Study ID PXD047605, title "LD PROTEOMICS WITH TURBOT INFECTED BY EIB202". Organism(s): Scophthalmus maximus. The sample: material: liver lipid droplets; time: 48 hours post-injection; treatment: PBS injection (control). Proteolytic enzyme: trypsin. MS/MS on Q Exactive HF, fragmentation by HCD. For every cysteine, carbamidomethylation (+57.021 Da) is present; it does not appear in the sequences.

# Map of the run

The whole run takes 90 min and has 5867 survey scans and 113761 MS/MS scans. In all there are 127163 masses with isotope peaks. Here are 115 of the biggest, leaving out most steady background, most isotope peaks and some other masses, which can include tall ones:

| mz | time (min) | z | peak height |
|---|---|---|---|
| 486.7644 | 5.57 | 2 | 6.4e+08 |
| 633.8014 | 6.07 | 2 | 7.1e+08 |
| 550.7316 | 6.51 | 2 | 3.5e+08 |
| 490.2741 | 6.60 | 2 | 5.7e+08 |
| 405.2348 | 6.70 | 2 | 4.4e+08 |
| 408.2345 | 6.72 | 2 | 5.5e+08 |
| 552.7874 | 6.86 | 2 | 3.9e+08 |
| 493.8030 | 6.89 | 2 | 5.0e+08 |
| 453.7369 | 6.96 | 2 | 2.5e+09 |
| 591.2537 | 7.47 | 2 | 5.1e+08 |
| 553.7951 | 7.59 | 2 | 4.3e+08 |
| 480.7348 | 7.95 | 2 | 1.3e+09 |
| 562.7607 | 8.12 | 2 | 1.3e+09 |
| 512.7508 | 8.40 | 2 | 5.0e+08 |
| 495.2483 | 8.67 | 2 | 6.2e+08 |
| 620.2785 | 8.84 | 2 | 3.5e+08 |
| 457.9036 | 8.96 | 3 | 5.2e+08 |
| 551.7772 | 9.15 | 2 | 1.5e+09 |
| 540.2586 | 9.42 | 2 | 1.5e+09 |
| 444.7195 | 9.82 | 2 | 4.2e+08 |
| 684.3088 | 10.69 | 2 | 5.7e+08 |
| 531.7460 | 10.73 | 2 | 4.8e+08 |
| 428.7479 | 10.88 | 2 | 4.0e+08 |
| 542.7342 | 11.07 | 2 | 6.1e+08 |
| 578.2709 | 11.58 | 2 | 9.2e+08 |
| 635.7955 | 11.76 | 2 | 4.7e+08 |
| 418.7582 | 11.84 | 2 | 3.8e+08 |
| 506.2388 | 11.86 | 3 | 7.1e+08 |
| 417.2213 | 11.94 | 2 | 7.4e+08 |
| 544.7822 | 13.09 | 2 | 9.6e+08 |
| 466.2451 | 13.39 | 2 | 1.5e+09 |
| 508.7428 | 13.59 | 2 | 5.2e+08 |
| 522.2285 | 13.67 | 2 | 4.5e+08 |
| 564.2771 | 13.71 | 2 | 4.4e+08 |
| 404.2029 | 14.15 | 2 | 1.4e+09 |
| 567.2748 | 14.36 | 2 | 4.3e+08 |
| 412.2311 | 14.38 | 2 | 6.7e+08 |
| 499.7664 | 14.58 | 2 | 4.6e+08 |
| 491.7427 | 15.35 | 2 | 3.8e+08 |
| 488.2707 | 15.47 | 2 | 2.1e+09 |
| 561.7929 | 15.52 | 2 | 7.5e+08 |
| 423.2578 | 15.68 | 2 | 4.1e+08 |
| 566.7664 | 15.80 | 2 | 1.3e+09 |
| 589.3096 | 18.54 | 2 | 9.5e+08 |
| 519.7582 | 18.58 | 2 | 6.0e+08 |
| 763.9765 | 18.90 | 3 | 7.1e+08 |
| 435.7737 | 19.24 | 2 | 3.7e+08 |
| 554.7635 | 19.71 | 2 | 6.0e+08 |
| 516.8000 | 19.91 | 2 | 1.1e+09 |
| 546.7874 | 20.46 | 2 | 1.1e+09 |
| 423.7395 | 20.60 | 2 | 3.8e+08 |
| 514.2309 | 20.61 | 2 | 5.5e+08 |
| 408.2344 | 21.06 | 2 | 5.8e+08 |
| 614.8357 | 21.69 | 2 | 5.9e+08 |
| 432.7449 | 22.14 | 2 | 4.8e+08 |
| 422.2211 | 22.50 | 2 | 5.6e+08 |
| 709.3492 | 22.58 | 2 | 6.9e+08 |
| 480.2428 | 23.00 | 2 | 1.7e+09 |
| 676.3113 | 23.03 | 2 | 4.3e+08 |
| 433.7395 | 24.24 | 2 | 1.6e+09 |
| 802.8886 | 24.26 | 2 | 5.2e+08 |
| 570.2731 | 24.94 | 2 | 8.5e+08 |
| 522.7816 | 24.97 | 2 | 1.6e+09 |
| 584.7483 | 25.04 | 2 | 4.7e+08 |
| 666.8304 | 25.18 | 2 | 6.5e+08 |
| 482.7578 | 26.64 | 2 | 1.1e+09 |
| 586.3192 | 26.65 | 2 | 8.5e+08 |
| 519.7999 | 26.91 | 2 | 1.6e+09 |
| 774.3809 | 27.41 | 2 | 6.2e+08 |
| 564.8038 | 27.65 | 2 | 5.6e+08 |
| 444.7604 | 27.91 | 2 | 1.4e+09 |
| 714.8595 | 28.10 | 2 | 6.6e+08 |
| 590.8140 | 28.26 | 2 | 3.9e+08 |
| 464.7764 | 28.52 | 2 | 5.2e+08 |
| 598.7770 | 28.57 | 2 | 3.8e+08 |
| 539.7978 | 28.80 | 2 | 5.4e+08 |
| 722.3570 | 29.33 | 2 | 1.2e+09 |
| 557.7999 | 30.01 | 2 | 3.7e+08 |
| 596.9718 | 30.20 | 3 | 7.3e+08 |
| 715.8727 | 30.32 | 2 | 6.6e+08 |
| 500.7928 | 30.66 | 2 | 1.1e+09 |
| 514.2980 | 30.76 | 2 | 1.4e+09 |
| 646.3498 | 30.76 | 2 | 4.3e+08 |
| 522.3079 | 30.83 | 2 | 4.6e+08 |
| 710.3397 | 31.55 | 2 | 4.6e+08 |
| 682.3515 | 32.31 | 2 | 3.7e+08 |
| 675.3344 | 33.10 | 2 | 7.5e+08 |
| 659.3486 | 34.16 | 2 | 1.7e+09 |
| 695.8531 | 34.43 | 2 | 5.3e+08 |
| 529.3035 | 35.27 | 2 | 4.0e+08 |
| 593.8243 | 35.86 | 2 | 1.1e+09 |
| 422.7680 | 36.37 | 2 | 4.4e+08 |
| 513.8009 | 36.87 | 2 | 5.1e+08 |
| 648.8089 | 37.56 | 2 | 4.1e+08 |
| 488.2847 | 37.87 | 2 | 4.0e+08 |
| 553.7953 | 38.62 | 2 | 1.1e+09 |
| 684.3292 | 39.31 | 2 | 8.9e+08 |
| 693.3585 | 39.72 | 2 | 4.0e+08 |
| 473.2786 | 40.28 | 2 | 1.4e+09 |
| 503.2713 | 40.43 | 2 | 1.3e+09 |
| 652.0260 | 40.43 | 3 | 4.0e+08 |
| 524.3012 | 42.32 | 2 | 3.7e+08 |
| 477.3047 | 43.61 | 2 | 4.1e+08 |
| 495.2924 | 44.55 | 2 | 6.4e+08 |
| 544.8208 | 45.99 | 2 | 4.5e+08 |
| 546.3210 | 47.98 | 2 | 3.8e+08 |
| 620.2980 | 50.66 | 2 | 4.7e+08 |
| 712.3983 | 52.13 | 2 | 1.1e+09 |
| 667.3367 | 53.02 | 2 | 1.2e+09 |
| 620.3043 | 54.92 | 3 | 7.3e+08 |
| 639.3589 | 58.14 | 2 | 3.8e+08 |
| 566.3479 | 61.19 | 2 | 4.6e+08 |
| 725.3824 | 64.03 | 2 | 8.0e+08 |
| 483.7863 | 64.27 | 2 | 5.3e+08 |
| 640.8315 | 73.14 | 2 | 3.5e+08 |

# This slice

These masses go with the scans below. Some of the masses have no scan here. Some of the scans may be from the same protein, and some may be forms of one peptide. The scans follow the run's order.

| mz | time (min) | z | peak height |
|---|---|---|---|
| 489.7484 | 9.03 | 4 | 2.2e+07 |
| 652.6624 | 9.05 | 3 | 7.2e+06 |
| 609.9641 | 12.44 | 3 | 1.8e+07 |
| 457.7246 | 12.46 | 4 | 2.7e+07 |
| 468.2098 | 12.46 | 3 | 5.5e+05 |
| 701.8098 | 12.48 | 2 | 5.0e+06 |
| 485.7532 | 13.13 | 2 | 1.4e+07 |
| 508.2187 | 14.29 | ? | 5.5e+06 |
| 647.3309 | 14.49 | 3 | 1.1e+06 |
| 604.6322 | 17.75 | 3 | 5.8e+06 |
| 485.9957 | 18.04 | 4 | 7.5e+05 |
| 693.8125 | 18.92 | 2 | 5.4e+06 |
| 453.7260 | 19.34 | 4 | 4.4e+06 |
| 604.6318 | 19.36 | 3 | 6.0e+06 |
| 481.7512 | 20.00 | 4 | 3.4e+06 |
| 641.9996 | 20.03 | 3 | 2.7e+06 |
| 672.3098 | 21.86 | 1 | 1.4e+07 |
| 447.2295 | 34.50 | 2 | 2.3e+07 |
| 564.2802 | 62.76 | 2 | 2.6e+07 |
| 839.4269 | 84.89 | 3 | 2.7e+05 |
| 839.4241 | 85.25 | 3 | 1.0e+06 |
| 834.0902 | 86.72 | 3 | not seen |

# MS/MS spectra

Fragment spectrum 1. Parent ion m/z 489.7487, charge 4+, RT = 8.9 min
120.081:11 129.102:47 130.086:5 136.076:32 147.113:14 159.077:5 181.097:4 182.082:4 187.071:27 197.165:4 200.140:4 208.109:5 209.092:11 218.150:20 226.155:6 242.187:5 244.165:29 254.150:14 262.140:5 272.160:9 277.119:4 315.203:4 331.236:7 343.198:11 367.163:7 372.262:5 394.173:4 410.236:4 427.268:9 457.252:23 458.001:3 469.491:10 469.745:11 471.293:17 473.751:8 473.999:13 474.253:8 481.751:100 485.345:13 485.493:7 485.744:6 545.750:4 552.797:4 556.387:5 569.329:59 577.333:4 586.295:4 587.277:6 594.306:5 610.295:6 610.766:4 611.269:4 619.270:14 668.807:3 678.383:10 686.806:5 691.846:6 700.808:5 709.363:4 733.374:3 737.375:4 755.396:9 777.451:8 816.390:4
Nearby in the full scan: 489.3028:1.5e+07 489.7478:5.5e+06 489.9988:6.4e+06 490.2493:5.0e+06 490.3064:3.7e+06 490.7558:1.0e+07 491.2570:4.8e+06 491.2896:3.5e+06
Peak identities:
147.113 y1
244.165 y2
372.262 y3
485.345 y4
556.387 y5
552.797 y9(2+)
691.846 y11(2+)
242.187 b2
427.268 b4
737.375 b6
545.750 b9(2+)
619.270 b10(2+)
700.808 b11(2+)
129.102 y1-H2O
130.086 y1-NH3
226.155 y2-H2O
410.236 b4-NH3
610.766 b10-NH3(2+)
473.751 parent-CH4SO(4+)
485.493 parent-NH3(4+)
136.076 immonium Y
473.999 parent-CH4SO(4+)+i
474.253 parent-CH4SO(4+)+2i
485.744 parent-NH3(4+)+i
611.269 b10-NH3(2+)+i
Top hit: KINAM(+15.99)YDHTM(+15.99)YALKPK [99%]

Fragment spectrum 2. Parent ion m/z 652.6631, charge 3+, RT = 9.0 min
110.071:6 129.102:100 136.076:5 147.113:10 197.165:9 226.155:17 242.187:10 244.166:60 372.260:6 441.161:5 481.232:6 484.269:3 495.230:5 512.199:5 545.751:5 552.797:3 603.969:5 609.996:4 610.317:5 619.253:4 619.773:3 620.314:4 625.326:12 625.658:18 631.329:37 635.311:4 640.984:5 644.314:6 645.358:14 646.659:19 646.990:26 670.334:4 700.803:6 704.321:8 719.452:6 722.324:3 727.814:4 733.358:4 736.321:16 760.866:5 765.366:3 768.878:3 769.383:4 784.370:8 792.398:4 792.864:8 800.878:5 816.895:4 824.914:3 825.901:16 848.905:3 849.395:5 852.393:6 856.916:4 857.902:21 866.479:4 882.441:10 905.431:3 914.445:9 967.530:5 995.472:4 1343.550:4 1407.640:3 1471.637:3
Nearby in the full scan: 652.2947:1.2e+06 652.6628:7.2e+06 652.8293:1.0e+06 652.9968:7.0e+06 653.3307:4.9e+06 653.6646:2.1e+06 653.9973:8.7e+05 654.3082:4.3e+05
The same neutral mass as scan 1, in a different charge state and at about the same time. Recurring here: that scan's b2, b9(2+), b11(2+), y1, y2, y3 and y9(2+).
Peak identities:
147.113 y1
244.166 y2
372.260 y3
719.452 y6
866.479 y7
967.530 y8
484.269 y8(2+)
552.797 y9(2+)
610.317 y10(2+)
765.366 y12(2+)
800.878 y13(2+)
857.902 y14(2+)
914.445 y15(2+)
242.187 b2
852.393 b7
495.230 b8(2+)
545.751 b9(2+)
700.803 b11(2+)
1471.637 b12
736.321 b12(2+)
792.864 b13(2+)
856.916 b14(2+)
905.431 b15(2+)
129.102 y1-H2O
226.155 y2-H2O
733.358 y12-CH4SO(2+)
768.878 y13-CH4SO(2+)
825.901 y14-CH4SO(2+)
849.395 y14-NH3(2+)
882.441 y15-CH4SO(2+)
1407.640 b12-CH4SO
727.814 b12-NH3(2+)
631.329 parent-CH4SO(3+)
646.659 parent-H2O(3+)
646.990 parent-NH3(3+)
110.071 immonium H
136.076 immonium Y
769.383 y13-CH4SO(2+)+i
Top hit: KINAM(+15.99)YDHTM(+15.99)YALKPK [99%]

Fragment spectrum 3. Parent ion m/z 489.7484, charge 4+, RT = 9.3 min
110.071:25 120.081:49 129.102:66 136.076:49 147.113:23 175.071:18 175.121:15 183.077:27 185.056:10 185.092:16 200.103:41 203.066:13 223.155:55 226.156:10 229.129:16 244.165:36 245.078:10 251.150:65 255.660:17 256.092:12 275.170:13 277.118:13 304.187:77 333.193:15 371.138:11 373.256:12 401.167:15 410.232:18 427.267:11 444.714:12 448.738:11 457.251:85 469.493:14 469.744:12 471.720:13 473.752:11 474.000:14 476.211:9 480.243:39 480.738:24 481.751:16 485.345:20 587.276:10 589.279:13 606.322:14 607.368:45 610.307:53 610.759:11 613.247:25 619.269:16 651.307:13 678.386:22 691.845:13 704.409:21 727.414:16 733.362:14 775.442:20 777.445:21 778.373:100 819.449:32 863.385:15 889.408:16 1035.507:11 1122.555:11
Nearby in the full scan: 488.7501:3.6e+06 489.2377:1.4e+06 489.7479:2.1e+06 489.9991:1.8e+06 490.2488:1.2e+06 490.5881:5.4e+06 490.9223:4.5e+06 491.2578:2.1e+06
The same precursor as scan 1 and at about the same time. Shared peaks include that scan's b4, b10(2+), y1, y2, y4 and y11(2+).
Peak identities:
147.113 y1
244.165 y2
485.345 y4
610.307 y10(2+)
691.845 y11(2+)
427.267 b4
619.269 b10(2+)
129.102 y1-H2O
226.156 y2-H2O
610.759 b10-NH3(2+)
473.752 parent-CH4SO(4+)
110.071 immonium H
136.076 immonium Y
474.000 parent-CH4SO(4+)+i
Top hit: KINAM(+15.99)YDHTM(+15.99)YALKPK [90%]
Likely co-fragmented peptide: HLPSSEPDPHVVR (3+), giving y1 175.121, b2 251.150, y3 373.256, y5 607.368, b6 651.307, y7 819.449, b8 863.385, y10 1122.555

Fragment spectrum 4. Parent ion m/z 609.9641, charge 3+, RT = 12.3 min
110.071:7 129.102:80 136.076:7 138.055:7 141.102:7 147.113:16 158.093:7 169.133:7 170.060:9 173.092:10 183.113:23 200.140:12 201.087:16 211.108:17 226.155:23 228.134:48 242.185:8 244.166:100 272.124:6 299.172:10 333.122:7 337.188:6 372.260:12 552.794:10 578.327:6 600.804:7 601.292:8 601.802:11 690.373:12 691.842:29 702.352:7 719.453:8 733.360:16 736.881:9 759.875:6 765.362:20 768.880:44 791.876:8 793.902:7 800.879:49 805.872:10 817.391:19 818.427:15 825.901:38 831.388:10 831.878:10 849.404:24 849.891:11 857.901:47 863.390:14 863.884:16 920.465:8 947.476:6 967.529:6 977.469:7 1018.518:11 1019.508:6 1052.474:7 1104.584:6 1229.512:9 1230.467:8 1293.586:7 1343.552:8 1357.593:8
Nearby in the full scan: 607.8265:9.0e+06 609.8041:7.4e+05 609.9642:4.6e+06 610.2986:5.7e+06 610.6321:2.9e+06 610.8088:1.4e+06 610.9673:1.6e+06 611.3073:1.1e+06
Against scan 3, the neutral mass is about 128.09 Da lighter. Recurring here: scan 3's y1, y2 and y11(2+). Shifted by that mass: scan 3's b4 to 299.172 (b3 here).
Peak identities:
147.113 y1
244.166 y2
372.260 y3
967.529 y8
1104.584 y9
552.794 y9(2+)
691.842 y11(2+)
765.362 y12(2+)
800.879 y13(2+)
857.901 y14(2+)
228.134 b2
299.172 b3
1343.552 b11
129.102 y1-H2O
226.155 y2-H2O
601.802 y10-NH3(2+)
733.360 y12-CH4SO(2+)
768.880 y13-CH4SO(2+)
791.876 y13-H2O(2+)
825.901 y14-CH4SO(2+)
211.108 b2-NH3
200.140 a2
242.185 int. LK
333.122 int. NAM(+15.99)
110.071 immonium H
136.076 immonium Y
Top hit: INAM(+15.99)YDHTM(+15.99)YALKPK [99%]

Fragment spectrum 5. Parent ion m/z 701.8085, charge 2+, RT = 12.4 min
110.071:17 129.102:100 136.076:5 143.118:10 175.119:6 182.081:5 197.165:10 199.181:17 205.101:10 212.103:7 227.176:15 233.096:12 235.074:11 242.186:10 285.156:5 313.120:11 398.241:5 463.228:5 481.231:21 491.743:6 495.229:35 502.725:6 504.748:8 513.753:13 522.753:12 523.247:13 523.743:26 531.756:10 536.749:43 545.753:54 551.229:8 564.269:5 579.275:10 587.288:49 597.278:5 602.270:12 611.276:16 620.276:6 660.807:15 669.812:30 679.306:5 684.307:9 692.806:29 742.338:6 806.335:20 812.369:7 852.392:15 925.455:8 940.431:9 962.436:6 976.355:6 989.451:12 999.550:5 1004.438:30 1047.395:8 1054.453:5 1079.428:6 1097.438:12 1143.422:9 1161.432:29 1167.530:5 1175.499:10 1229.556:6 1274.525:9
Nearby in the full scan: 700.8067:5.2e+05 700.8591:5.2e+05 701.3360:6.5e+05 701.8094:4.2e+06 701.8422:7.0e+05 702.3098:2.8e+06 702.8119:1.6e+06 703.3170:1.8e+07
Against scan 2, the neutral mass is about 553.37 Da lighter. The peaks in common include scan 2's b2, b7, b8(2+) and b9(2+). Moved by the same mass: scan 2's y7 to 313.120 (y2 here).
Peak identities:
182.081 y1
313.120 y2
551.229 y4
976.355 y7
1047.395 y8
1161.432 y9
1274.525 y10
242.186 b2
852.392 b7
989.451 b8
495.229 b8(2+)
545.753 b9(2+)
611.276 b10(2+)
1097.438 y9-CH4SO
1143.422 y9-H2O
925.455 b8-CH4SO
536.749 b9-H2O(2+)
602.270 b10-H2O(2+)
669.812 parent-CH4SO(2+)
692.806 parent-H2O(2+)
110.071 immonium H
136.076 immonium Y
Top hit: KINAM(+15.99)YDHTMY [99%]

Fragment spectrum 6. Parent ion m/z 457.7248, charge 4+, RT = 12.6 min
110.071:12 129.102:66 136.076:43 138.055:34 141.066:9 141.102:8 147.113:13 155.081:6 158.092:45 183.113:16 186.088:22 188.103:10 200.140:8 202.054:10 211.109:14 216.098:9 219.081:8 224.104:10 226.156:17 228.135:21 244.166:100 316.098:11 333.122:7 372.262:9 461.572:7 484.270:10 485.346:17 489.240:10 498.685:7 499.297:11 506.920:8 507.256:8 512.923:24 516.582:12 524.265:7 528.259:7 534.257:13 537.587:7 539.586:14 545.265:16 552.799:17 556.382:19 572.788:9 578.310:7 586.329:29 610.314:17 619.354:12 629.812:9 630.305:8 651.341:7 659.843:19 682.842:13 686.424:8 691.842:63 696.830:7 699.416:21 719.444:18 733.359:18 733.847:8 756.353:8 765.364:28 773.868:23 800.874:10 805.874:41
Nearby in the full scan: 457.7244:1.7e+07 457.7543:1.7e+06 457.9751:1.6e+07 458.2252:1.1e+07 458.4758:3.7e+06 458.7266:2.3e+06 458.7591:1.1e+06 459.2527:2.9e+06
Same neutral mass as scan 4, in a different charge state and at about the same time. The peaks in common include scan 4's b2, y1, y2, y3, y9(2+), y11(2+), y12(2+) and y13(2+).
Peak identities:
147.113 y1
244.166 y2
372.262 y3
485.346 y4
556.382 y5
719.444 y6
484.270 y8(2+)
552.799 y9(2+)
610.314 y10(2+)
691.842 y11(2+)
461.572 y11(3+)
765.364 y12(2+)
800.874 y13(2+)
534.257 y13(3+)
228.135 b2
129.102 y1-H2O
226.156 y2-H2O
578.310 y10-CH4SO(2+)
659.843 y11-CH4SO(2+)
682.842 y11-H2O(2+)
733.359 y12-CH4SO(2+)
756.353 y12-H2O(2+)
211.109 b2-NH3
200.140 a2
158.092 int. NA-CO
186.088 int. NA
219.081 int. AM(+15.99)
333.122 int. NAM(+15.99)
110.071 immonium H
136.076 immonium Y
Top hit: INAM(+15.99)YDHTM(+15.99)YALKPK [99%]

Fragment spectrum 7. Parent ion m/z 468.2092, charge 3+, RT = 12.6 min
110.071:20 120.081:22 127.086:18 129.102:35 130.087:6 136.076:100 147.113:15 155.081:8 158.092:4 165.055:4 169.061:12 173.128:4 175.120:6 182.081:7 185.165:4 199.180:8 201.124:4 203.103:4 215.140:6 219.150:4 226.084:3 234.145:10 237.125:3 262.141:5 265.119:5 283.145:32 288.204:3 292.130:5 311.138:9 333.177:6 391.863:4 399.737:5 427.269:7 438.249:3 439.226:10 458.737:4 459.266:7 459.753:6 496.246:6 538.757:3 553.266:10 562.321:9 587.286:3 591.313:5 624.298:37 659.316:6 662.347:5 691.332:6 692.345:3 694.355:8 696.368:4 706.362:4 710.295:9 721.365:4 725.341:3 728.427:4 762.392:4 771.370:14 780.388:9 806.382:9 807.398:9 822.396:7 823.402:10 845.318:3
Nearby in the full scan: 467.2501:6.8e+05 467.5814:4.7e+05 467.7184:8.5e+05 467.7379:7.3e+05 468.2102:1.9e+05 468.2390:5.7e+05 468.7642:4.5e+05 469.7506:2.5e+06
Peak identities:
182.081 y1
845.318 y6
427.269 b4
721.365 b6
265.119 y2-CH4SO
110.071 immonium H
136.076 immonium Y
Top hit: KINAMYDHTM(+15.99)Y [50%]

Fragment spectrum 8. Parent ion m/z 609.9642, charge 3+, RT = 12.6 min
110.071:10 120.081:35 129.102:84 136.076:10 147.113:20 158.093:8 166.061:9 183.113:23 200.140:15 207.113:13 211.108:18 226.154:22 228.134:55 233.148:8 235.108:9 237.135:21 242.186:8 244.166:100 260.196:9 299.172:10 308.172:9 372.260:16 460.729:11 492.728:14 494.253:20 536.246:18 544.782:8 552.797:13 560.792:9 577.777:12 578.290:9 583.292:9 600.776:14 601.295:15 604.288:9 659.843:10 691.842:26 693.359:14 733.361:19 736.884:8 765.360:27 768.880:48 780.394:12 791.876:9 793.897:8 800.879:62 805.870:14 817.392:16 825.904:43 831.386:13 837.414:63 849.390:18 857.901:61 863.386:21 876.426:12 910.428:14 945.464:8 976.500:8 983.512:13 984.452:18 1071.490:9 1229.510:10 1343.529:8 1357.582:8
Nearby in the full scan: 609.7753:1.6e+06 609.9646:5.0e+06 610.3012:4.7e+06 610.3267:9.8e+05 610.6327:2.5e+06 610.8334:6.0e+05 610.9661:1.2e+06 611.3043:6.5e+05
Same precursor as scan 4 and at about the same time. Recurring here: scan 4's y1, y2, y3, y9(2+), y11(2+), y12(2+), y13(2+) and y14(2+).
Peak identities:
147.113 y1
244.166 y2
372.260 y3
552.797 y9(2+)
691.842 y11(2+)
765.360 y12(2+)
800.879 y13(2+)
857.901 y14(2+)
228.134 b2
299.172 b3
1343.529 b11
129.102 y1-H2O
226.154 y2-H2O
659.843 y11-CH4SO(2+)
733.361 y12-CH4SO(2+)
768.880 y13-CH4SO(2+)
791.876 y13-H2O(2+)
825.904 y14-CH4SO(2+)
849.390 y14-NH3(2+)
211.108 b2-NH3
200.140 a2
604.288 parent-NH3(3+)
110.071 immonium H
136.076 immonium Y
Top hit: INAM(+15.99)YDHTM(+15.99)YALKPK [99%]

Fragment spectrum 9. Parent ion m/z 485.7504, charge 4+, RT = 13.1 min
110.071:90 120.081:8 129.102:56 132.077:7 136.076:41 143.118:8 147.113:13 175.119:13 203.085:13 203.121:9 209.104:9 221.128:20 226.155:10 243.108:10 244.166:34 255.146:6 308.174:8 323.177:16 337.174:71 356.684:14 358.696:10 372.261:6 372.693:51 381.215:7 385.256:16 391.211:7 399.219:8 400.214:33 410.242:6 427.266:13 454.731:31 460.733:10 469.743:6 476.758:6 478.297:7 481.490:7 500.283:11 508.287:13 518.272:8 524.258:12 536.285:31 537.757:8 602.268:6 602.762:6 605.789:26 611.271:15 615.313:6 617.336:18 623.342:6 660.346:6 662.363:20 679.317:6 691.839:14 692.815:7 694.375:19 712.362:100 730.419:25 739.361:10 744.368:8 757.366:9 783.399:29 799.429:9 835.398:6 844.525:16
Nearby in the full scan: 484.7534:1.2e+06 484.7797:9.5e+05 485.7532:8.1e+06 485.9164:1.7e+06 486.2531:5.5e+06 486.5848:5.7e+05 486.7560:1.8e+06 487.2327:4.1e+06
Relative to scan 3, the neutral mass is about 15.99 Da lighter. Recurring here: that scan's b4, y1, y2 and y11(2+). Shifted by that mass, divided by the ion's charge: scan 3's b10(2+) to 611.271.
Peak identities:
147.113 y1
244.166 y2
372.261 y3
323.177 y8(3+)
691.839 y11(2+)
757.366 y12(2+)
427.266 b4
537.757 b9(2+)
611.271 b10(2+)
692.815 b11(2+)
129.102 y1-H2O
226.155 y2-H2O
410.242 b4-NH3
602.268 b10-H2O(2+)
602.762 b10-NH3(2+)
481.490 parent-NH3(4+)
110.071 immonium H
136.076 immonium Y
Top hit: KINAMYDHTM(+15.99)YALKPK [98%]

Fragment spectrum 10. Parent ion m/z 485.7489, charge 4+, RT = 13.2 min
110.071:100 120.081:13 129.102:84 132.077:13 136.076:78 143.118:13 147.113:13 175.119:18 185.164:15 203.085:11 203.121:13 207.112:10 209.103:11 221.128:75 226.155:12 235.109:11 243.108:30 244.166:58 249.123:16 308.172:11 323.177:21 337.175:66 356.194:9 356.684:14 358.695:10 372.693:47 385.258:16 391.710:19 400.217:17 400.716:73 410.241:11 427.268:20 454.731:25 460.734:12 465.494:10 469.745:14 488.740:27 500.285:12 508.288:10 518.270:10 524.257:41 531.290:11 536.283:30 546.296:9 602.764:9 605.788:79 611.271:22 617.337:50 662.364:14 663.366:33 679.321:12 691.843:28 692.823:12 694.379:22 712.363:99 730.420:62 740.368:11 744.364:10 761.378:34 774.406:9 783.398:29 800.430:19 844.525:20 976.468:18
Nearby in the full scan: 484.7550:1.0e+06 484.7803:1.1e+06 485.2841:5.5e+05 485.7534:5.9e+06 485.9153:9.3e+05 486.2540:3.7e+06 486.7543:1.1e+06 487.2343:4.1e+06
The same precursor as scan 9 and at about the same time. Shared peaks include that scan's b4, b10(2+), y1, y2, y8(3+) and y11(2+).
Peak identities:
147.113 y1
244.166 y2
323.177 y8(3+)
691.843 y11(2+)
427.268 b4
611.271 b10(2+)
129.102 y1-H2O
226.155 y2-H2O
410.241 b4-NH3
602.764 b10-NH3(2+)
110.071 immonium H
136.076 immonium Y
Top hit: KINAMYDHTM(+15.99)YALKPK [90%]

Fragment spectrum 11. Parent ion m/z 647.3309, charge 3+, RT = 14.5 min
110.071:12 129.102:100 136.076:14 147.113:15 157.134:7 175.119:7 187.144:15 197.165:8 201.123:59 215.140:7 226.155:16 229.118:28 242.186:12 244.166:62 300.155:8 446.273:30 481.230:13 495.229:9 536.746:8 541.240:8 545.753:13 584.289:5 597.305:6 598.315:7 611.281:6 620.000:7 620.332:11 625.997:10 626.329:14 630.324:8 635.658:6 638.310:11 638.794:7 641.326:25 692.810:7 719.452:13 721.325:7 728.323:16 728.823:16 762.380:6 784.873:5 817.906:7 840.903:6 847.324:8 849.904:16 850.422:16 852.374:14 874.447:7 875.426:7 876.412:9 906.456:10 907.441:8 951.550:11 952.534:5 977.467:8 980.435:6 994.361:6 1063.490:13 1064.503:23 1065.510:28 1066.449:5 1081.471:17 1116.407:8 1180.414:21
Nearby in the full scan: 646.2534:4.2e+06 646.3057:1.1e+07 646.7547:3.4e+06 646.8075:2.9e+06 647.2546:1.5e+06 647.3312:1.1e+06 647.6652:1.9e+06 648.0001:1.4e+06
Same neutral mass as scan 9, in a different charge state. A modification may sit on another residue here, which would move the fragments between the two sites. Recurring here: scan 9's b10(2+), b11(2+), y1 and y2.
Peak identities:
147.113 y1
244.166 y2
719.452 y6
951.550 y8
849.904 y14(2+)
906.456 y15(2+)
242.186 b2
495.229 b8(2+)
545.753 b9(2+)
611.281 b10(2+)
692.810 b11(2+)
728.323 b12(2+)
784.873 b13(2+)
129.102 y1-H2O
226.155 y2-H2O
817.906 y14-CH4SO(2+)
840.903 y14-H2O(2+)
874.447 y15-CH4SO(2+)
536.746 b9-H2O(2+)
625.997 parent-CH4SO(3+)
641.326 parent-H2O(3+)
110.071 immonium H
136.076 immonium Y
626.329 parent-CH4SO(3+)+i
728.823 b12(2+)+i
Top hit: KINAM(+15.99)YDHTMYALKPK [99%]

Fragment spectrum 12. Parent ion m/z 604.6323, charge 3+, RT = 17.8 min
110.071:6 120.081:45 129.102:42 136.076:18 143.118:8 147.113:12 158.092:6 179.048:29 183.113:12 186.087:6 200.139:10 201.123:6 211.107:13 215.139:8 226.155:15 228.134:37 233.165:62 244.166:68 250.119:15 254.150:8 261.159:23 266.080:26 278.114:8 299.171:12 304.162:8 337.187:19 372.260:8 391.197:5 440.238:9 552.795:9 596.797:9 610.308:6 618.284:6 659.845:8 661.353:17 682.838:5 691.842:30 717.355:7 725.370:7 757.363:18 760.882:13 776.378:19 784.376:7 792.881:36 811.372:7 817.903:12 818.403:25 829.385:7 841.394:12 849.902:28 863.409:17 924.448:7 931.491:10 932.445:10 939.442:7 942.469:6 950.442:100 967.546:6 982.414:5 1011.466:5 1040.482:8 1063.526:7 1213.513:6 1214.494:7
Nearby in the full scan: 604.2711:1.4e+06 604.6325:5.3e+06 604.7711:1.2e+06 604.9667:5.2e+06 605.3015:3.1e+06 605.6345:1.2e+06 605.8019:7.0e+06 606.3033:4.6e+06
Relative to scan 6, this peptide measures about 16.00 Da lighter. The peaks in common include scan 6's b2, y1, y2, y3, y9(2+), y10(2+) and y11(2+). Moved by the same mass, divided by the ion's charge: scan 6's y12(2+) to 757.363, y13(2+) to 792.881.
Peak identities:
147.113 y1
244.166 y2
372.260 y3
552.795 y9(2+)
610.308 y10(2+)
691.842 y11(2+)
757.363 y12(2+)
792.881 y13(2+)
849.902 y14(2+)
228.134 b2
299.171 b3
129.102 y1-H2O
226.155 y2-H2O
659.845 y11-CH4SO(2+)
682.838 y11-H2O(2+)
760.882 y13-CH4SO(2+)
817.903 y14-CH4SO(2+)
841.394 y14-NH3(2+)
211.107 b2-NH3
200.139 a2
110.071 immonium H
136.076 immonium Y
Top hit: INAMYDHTM(+15.99)YALKPK [99%]

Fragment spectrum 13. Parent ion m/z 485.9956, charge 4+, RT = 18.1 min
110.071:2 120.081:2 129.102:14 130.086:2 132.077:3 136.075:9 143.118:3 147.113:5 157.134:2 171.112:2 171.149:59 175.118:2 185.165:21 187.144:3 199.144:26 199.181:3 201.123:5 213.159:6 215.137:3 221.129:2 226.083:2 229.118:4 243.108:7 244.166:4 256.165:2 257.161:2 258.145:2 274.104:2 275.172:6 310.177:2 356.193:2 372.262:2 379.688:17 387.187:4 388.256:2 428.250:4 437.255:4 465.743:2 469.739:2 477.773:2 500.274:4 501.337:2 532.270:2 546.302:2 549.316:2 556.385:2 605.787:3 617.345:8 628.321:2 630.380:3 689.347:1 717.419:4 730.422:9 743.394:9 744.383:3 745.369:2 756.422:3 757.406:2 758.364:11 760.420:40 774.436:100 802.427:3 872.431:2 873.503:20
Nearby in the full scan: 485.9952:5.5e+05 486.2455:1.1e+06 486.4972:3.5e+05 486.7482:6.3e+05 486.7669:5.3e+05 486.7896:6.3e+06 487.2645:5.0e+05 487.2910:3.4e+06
Peak identities:
147.113 y1
244.166 y2
372.262 y3
556.385 y5
428.250 b4
129.102 y1-H2O
130.086 y1-NH3
110.071 immonium H
136.075 immonium Y
Top hit: KIN(+0.98)AMYDHTM(+15.99)YALKPK [30%]; or KIN(+0.98)AM(+15.99)YDHTMYALKPK [20%]

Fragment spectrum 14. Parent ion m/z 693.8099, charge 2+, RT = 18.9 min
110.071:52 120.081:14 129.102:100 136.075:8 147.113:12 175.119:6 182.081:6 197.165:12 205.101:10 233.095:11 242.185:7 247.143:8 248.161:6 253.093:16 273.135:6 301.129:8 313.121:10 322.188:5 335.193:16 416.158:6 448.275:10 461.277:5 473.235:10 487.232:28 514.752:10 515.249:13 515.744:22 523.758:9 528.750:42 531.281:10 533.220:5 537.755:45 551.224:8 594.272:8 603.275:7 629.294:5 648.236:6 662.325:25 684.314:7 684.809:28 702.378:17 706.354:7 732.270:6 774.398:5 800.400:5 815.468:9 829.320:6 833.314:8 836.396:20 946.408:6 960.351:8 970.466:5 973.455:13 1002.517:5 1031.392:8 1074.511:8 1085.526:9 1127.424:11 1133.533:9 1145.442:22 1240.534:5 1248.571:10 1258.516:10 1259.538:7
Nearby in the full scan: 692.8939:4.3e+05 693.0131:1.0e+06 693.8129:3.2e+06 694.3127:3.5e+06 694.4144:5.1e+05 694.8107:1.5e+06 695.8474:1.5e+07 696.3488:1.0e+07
Relative to scan 5, the neutral mass is about 16.00 Da lighter. Recurring here: scan 5's b2, y1, y2 and y4. Shifted by that mass, divided by the ion's charge: that scan's b7 to 836.396, b8 to 973.455, b8(2+) to 487.232, b9(2+) to 537.755, b10(2+) to 603.275.
Peak identities:
182.081 y1
313.121 y2
551.224 y4
829.320 y6
960.351 y7
1031.392 y8
1145.442 y9
1258.516 y10
242.185 b2
836.396 b7
973.455 b8
487.232 b8(2+)
1074.511 b9
537.755 b9(2+)
603.275 b10(2+)
533.220 y4-H2O
648.236 y5-H2O
1127.424 y9-H2O
528.750 b9-H2O(2+)
594.272 b10-H2O(2+)
684.809 parent-H2O(2+)
205.101 int. TM-CO
233.095 int. TM
253.093 int. DH
416.158 int. YDH
110.071 immonium H
136.075 immonium Y
Top hit: KINAMYDHTMY [99%]

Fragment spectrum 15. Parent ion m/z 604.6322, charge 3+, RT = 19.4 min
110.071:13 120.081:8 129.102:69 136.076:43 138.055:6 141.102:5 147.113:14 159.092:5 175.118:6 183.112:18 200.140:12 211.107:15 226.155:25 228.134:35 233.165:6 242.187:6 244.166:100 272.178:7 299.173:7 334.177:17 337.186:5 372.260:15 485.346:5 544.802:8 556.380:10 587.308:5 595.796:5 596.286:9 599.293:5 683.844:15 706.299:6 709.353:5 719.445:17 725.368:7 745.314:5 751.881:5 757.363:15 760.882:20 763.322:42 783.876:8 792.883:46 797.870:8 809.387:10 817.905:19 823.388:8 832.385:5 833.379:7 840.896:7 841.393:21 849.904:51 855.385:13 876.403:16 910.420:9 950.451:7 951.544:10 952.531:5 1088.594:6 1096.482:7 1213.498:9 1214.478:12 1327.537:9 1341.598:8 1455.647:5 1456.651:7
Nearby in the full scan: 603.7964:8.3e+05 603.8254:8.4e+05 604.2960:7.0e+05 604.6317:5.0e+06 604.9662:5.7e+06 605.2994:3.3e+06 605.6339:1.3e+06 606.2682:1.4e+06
The same precursor as scan 12, but 2 min later. A modification may sit on another residue here, which would move the fragments between the two sites. The peaks in common include that scan's b2, b3, y1, y2, y3, y12(2+), y13(2+) and y14(2+).
Peak identities:
147.113 y1
244.166 y2
372.260 y3
485.346 y4
556.380 y5
719.445 y6
951.544 y8
1088.594 y9
544.802 y9(2+)
683.844 y11(2+)
757.363 y12(2+)
792.883 y13(2+)
849.904 y14(2+)
228.134 b2
299.173 b3
1327.537 b11
129.102 y1-H2O
226.155 y2-H2O
725.368 y12-CH4SO(2+)
760.882 y13-CH4SO(2+)
783.876 y13-H2O(2+)
817.905 y14-CH4SO(2+)
840.896 y14-H2O(2+)
841.393 y14-NH3(2+)
211.107 b2-NH3
200.140 a2
242.187 int. LK
110.071 immonium H
136.076 immonium Y
Top hit: INAM(+15.99)YDHTMYALKPK [99%]
Likely co-fragmented peptide: LGYLGTEEDGR (2+), giving y1 175.118, b3 334.177, y6 706.299, y7 763.322, y8 876.403

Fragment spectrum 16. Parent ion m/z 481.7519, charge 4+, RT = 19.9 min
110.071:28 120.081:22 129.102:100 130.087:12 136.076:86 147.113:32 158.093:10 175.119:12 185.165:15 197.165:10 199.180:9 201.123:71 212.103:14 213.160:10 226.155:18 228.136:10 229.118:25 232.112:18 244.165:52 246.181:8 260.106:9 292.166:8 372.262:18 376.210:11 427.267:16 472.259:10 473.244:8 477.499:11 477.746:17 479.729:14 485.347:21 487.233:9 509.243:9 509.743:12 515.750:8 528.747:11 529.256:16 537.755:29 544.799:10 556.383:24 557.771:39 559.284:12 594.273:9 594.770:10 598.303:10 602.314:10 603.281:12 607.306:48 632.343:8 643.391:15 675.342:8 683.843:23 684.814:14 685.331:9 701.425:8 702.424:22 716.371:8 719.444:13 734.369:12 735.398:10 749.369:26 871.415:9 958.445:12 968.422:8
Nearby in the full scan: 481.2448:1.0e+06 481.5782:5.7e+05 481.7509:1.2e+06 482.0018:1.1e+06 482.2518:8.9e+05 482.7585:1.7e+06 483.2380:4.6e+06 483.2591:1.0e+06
Compared with scan 10, the neutral mass is about 15.99 Da lighter. Recurring here: that scan's b4, y1 and y2. Moved by the same mass, divided by the ion's charge: scan 10's b10(2+) to 603.281, y11(2+) to 683.843.
Peak identities:
147.113 y1
244.165 y2
372.262 y3
485.347 y4
556.383 y5
719.444 y6
544.799 y9(2+)
602.314 y10(2+)
683.843 y11(2+)
749.369 y12(2+)
427.267 b4
487.233 b8(2+)
537.755 b9(2+)
603.281 b10(2+)
684.814 b11(2+)
129.102 y1-H2O
130.087 y1-NH3
226.155 y2-H2O
702.424 y6-NH3
675.342 y11-NH3(2+)
528.747 b9-H2O(2+)
594.273 b10-H2O(2+)
594.770 b10-NH3(2+)
477.499 parent-NH3(4+)
228.136 int. IN
110.071 immonium H
136.076 immonium Y
477.746 parent-NH3(4+)+i
Top hit: KINAMYDHTMYALKPK [99%]

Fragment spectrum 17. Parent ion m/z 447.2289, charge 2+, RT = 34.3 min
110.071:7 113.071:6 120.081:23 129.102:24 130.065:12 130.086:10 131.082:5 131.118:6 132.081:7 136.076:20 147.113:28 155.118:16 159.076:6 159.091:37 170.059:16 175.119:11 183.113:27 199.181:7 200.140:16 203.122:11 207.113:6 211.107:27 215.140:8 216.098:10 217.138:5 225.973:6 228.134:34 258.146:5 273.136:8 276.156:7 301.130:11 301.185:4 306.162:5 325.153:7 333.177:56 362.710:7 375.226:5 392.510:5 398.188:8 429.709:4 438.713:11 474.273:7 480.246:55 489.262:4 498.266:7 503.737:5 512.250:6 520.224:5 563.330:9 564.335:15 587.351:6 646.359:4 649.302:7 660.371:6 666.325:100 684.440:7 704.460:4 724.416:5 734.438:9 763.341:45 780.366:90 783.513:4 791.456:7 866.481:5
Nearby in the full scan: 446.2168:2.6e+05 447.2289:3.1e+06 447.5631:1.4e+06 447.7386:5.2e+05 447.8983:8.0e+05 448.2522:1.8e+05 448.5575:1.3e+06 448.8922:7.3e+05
Peak identities:
147.113 y1
276.156 y2
333.177 y3
480.246 y4
666.325 y5
780.366 y6
228.134 b2
129.102 y1-H2O
130.086 y1-NH3
258.146 y2-H2O
649.302 y5-NH3
325.153 y5-NH3(2+)
763.341 y6-NH3
211.107 b2-NH3
200.140 a2
438.713 parent-NH3(2+)
273.136 int. NW-CO
301.130 int. NW
120.081 immonium F
159.091 immonium W
Top hit: LNWFGEK [99%]

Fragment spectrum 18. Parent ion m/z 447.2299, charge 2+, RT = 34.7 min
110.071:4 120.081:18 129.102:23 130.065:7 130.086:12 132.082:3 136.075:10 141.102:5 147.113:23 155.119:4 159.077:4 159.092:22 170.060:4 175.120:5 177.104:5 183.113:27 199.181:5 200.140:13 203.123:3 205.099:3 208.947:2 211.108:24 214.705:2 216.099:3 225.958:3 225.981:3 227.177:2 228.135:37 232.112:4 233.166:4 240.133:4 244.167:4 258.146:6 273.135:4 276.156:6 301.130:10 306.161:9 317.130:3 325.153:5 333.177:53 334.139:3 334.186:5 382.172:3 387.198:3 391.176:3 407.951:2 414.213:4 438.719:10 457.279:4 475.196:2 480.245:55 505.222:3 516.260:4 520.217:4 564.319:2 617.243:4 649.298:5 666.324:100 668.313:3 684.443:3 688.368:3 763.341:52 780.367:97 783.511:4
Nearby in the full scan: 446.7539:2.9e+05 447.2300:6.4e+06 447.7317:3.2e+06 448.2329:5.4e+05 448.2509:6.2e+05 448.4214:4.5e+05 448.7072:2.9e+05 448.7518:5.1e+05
The same precursor as scan 17 and at about the same time. The peaks in common include that scan's b2, y1, y2, y3, y4, y5 and y6.
Peak identities:
147.113 y1
276.156 y2
333.177 y3
480.245 y4
666.324 y5
780.367 y6
228.135 b2
414.213 b3
129.102 y1-H2O
130.086 y1-NH3
258.146 y2-H2O
232.112 y4-NH3(2+)
649.298 y5-NH3
325.153 y5-NH3(2+)
763.341 y6-NH3
382.172 y6-NH3(2+)
211.108 b2-NH3
200.140 a2
438.719 parent-NH3(2+)
177.104 int. FG-CO
205.099 int. FG
273.135 int. NW-CO
301.130 int. NW
334.139 int. FGE
391.176 int. WFG
505.222 int. NWFG
520.217 int. WFGE
120.081 immonium F
159.092 immonium W
Top hit: LNWFGEK [99%]

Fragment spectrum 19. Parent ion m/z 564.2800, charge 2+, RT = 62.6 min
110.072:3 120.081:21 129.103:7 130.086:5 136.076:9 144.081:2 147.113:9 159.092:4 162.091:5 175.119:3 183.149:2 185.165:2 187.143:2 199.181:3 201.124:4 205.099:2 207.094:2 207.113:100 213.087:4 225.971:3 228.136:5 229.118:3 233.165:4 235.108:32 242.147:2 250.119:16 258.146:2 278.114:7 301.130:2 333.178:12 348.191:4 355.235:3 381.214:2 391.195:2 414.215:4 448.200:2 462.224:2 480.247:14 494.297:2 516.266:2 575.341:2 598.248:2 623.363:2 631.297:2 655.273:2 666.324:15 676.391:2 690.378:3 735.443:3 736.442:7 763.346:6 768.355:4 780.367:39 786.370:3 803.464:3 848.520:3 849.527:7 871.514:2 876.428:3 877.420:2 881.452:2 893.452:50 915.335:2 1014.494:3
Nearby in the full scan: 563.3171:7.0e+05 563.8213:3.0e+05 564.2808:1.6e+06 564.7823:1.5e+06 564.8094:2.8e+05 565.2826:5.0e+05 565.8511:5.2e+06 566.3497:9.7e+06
Against scan 18, the neutral mass is about 234.10 Da heavier. The peaks in common include scan 18's y1, y3, y4, y5 and y6.
Peak identities:
147.113 y1
333.178 y3
480.247 y4
666.324 y5
780.367 y6
893.452 y7
235.108 b2
348.191 b3
129.103 y1-H2O
130.086 y1-NH3
258.146 y2-H2O
763.346 y6-NH3
876.428 y7-NH3
207.113 a2
205.099 int. FG
228.136 int. LN
301.130 int. NW
414.215 int. LNW
448.200 int. NWF
120.081 immonium F
159.092 immonium W
Top hit: SFLNWFGEK [99%]

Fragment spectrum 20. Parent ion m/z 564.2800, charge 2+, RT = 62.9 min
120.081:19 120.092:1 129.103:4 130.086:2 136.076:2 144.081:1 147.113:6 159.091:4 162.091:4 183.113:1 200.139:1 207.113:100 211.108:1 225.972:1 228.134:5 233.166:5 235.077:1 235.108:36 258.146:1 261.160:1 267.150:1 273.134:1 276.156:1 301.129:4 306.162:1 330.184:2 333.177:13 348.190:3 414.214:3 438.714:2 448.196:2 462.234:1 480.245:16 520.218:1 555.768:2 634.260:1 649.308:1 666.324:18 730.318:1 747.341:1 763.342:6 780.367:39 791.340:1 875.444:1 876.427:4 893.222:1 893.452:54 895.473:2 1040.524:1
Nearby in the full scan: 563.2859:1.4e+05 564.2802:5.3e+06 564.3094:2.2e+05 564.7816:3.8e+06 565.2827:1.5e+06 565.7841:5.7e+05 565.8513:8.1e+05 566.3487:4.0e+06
Same precursor as scan 19 and at about the same time. The peaks in common include that scan's b2, b3, y1, y3, y4, y5, y6 and y7.
Peak identities:
147.113 y1
276.156 y2
333.177 y3
480.245 y4
666.324 y5
780.367 y6
893.452 y7
1040.524 y8
235.108 b2
348.190 b3
462.234 b4
129.103 y1-H2O
130.086 y1-NH3
258.146 y2-H2O
763.342 y6-NH3
875.444 y7-H2O
876.427 y7-NH3
438.714 y7-NH3(2+)
330.184 b3-H2O
207.113 a2
555.768 parent-NH3(2+)
200.139 int. LN-CO
228.134 int. LN
233.166 int. FL-CO
261.160 int. FL
273.134 int. NW-CO
301.129 int. NW
414.214 int. LNW
448.196 int. NWF
520.218 int. WFGE
120.081 immonium F
159.091 immonium W
Top hit: SFLNWFGEK [99%]

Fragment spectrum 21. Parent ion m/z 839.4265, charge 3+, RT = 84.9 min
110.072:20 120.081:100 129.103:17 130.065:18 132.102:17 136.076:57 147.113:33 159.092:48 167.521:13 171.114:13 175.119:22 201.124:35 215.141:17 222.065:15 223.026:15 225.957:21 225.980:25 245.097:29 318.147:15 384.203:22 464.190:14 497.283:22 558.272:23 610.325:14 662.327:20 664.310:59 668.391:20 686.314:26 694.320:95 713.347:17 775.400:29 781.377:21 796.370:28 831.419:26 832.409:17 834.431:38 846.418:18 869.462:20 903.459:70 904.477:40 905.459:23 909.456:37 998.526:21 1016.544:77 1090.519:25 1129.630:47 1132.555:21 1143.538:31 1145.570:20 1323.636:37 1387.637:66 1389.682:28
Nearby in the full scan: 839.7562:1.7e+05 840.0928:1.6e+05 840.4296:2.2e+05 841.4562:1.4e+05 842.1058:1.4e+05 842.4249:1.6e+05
Peak identities:
147.113 y1
796.370 y6
909.456 y7
1143.538 y9
1387.637 y11
694.320 y11(2+)
384.203 b3
497.283 b4
775.400 b6
903.459 b7
1016.544 b8
1129.630 b9
129.103 y1-H2O
664.310 y5-H2O
1323.636 y11-CH4SO
662.327 y11-CH4SO(2+)
610.325 b5-H2O
998.526 b8-H2O
245.097 int. PM(+15.99)
110.072 immonium H
120.081 immonium F
159.092 immonium W
Top hit: FVHIMFQLLPM(+15.99)SFLNW(+15.99)FGEK [65%]

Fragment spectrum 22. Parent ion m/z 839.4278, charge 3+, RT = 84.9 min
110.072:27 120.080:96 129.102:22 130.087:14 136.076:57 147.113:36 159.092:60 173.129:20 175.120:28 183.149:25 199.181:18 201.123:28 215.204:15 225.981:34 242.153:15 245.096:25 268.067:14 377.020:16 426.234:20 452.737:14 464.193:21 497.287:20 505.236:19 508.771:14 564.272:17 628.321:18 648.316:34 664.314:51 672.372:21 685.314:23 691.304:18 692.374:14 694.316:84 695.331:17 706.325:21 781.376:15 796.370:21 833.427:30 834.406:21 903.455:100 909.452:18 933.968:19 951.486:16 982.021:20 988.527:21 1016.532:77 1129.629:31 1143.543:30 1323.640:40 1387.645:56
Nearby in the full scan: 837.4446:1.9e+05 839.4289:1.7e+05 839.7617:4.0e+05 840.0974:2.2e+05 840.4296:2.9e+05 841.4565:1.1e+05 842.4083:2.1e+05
Peak identities:
147.113 y1
796.370 y6
909.452 y7
1143.543 y9
1387.645 y11
694.316 y11(2+)
497.287 b4
628.321 b5
903.455 b7
1016.532 b8
508.771 b8(2+)
1129.629 b9
129.102 y1-H2O
130.087 y1-NH3
664.314 y5-H2O
1323.640 y11-CH4SO
685.314 y11-H2O(2+)
833.427 parent-H2O(3+)
245.096 int. PM(+15.99)
464.193 int. NW(+15.99)F
706.325 int. PM(+15.99)SFLN
110.072 immonium H
120.080 immonium F
159.092 immonium W
Top hit: FVHIMFQLLPM(+15.99)SFLNW(+15.99)FGEK [35%]

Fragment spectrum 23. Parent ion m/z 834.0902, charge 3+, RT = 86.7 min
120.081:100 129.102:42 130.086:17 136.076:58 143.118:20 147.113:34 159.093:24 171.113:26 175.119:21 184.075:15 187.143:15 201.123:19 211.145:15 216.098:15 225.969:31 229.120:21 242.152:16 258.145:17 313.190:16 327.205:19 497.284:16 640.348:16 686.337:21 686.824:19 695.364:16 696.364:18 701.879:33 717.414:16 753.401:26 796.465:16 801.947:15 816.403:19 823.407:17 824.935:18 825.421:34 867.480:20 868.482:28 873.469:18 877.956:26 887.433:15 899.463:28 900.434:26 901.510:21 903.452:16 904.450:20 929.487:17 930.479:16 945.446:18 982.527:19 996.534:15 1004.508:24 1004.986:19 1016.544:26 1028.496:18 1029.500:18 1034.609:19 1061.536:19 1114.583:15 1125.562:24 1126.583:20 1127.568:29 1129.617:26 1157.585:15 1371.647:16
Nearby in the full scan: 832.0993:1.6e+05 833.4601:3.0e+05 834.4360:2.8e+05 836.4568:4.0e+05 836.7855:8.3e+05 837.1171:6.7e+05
Peak identities:
147.113 y1
1127.568 y9
1371.647 y11
686.337 y11(2+)
497.284 b4
903.452 b7
1016.544 b8
1129.617 b9
129.102 y1-H2O
130.086 y1-NH3
258.145 y2-H2O
120.081 immonium F
159.093 immonium W
Top hit: FVHIMFQLLPM(+15.99)SFLNWFGEK [90%]

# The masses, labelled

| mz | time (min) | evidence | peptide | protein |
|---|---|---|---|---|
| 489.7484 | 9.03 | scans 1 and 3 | KINAM(+15.99)YDHTM(+15.99)YALKPK | Flavin-containing monooxygenase (A0A2U9C3Z0) |
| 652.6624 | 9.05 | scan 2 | KINAM(+15.99)YDHTM(+15.99)YALKPK | Flavin-containing monooxygenase (A0A2U9C3Z0) |
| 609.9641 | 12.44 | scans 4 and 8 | INAM(+15.99)YDHTM(+15.99)YALKPK | Flavin-containing monooxygenase (A0A2U9C3Z0) |
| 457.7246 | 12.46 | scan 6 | INAM(+15.99)YDHTM(+15.99)YALKPK | Flavin-containing monooxygenase (A0A2U9C3Z0) |
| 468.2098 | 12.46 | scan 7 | KINAMYDHTM(+15.99)Y (uncertain) | Flavin-containing monooxygenase (A0A2U9C3Z0), if the peptide is right |
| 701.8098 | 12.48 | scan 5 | KINAM(+15.99)YDHTMY | Flavin-containing monooxygenase (A0A2U9C3Z0) |
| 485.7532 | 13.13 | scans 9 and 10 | KINAMYDHTM(+15.99)YALKPK | Flavin-containing monooxygenase (A0A2U9C3Z0) |
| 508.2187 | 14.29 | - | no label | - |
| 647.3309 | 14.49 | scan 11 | KINAM(+15.99)YDHTMYALKPK | Flavin-containing monooxygenase (A0A2U9C3Z0) |
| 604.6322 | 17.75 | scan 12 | INAMYDHTM(+15.99)YALKPK | Flavin-containing monooxygenase (A0A2U9C3Z0) |
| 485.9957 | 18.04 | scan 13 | KIN(+0.98)AMYDHTM(+15.99)YALKPK (only a guess) | Flavin-containing monooxygenase (A0A2U9C3Z0), if the peptide is right |
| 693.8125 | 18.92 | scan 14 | KINAMYDHTMY | Flavin-containing monooxygenase (A0A2U9C3Z0) |
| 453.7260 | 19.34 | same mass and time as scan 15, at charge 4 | INAM(+15.99)YDHTMYALKPK | Flavin-containing monooxygenase (A0A2U9C3Z0) |
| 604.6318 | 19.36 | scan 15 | INAM(+15.99)YDHTMYALKPK | Flavin-containing monooxygenase (A0A2U9C3Z0) |
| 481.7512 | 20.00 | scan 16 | KINAMYDHTMYALKPK | Flavin-containing monooxygenase (A0A2U9C3Z0) |
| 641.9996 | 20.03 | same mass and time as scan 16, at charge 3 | KINAMYDHTMYALKPK | Flavin-containing monooxygenase (A0A2U9C3Z0) |
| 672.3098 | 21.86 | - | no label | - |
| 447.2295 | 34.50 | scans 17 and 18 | LNWFGEK | Flavin-containing monooxygenase (A0A2U9C3Z0) |
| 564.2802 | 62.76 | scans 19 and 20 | SFLNWFGEK | Flavin-containing monooxygenase (A0A2U9C3Z0) |
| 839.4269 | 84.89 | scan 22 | FVHIMFQLLPM(+15.99)SFLNW(+15.99)FGEK (only a guess) | Flavin-containing monooxygenase (A0A2U9C3Z0), if the peptide is right |
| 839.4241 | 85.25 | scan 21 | FVHIMFQLLPM(+15.99)SFLNW(+15.99)FGEK (uncertain) | Flavin-containing monooxygenase (A0A2U9C3Z0), if the peptide is right |
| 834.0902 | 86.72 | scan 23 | FVHIMFQLLPM(+15.99)SFLNWFGEK | Flavin-containing monooxygenase (A0A2U9C3Z0) |

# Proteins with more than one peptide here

- Scans 1, 2, 3, 4, 5, 6, 8, 9, 10, 11, 12, 14, 15, 16, 17, 18, 19, 20 and 23: 6 peptides of Flavin-containing monooxygenase (SMAX5B_017607, A0A2U9C3Z0). These scans cover residues 527-562 of its 840 residues. Scans 7, 13, 21 and 22 may belong here too.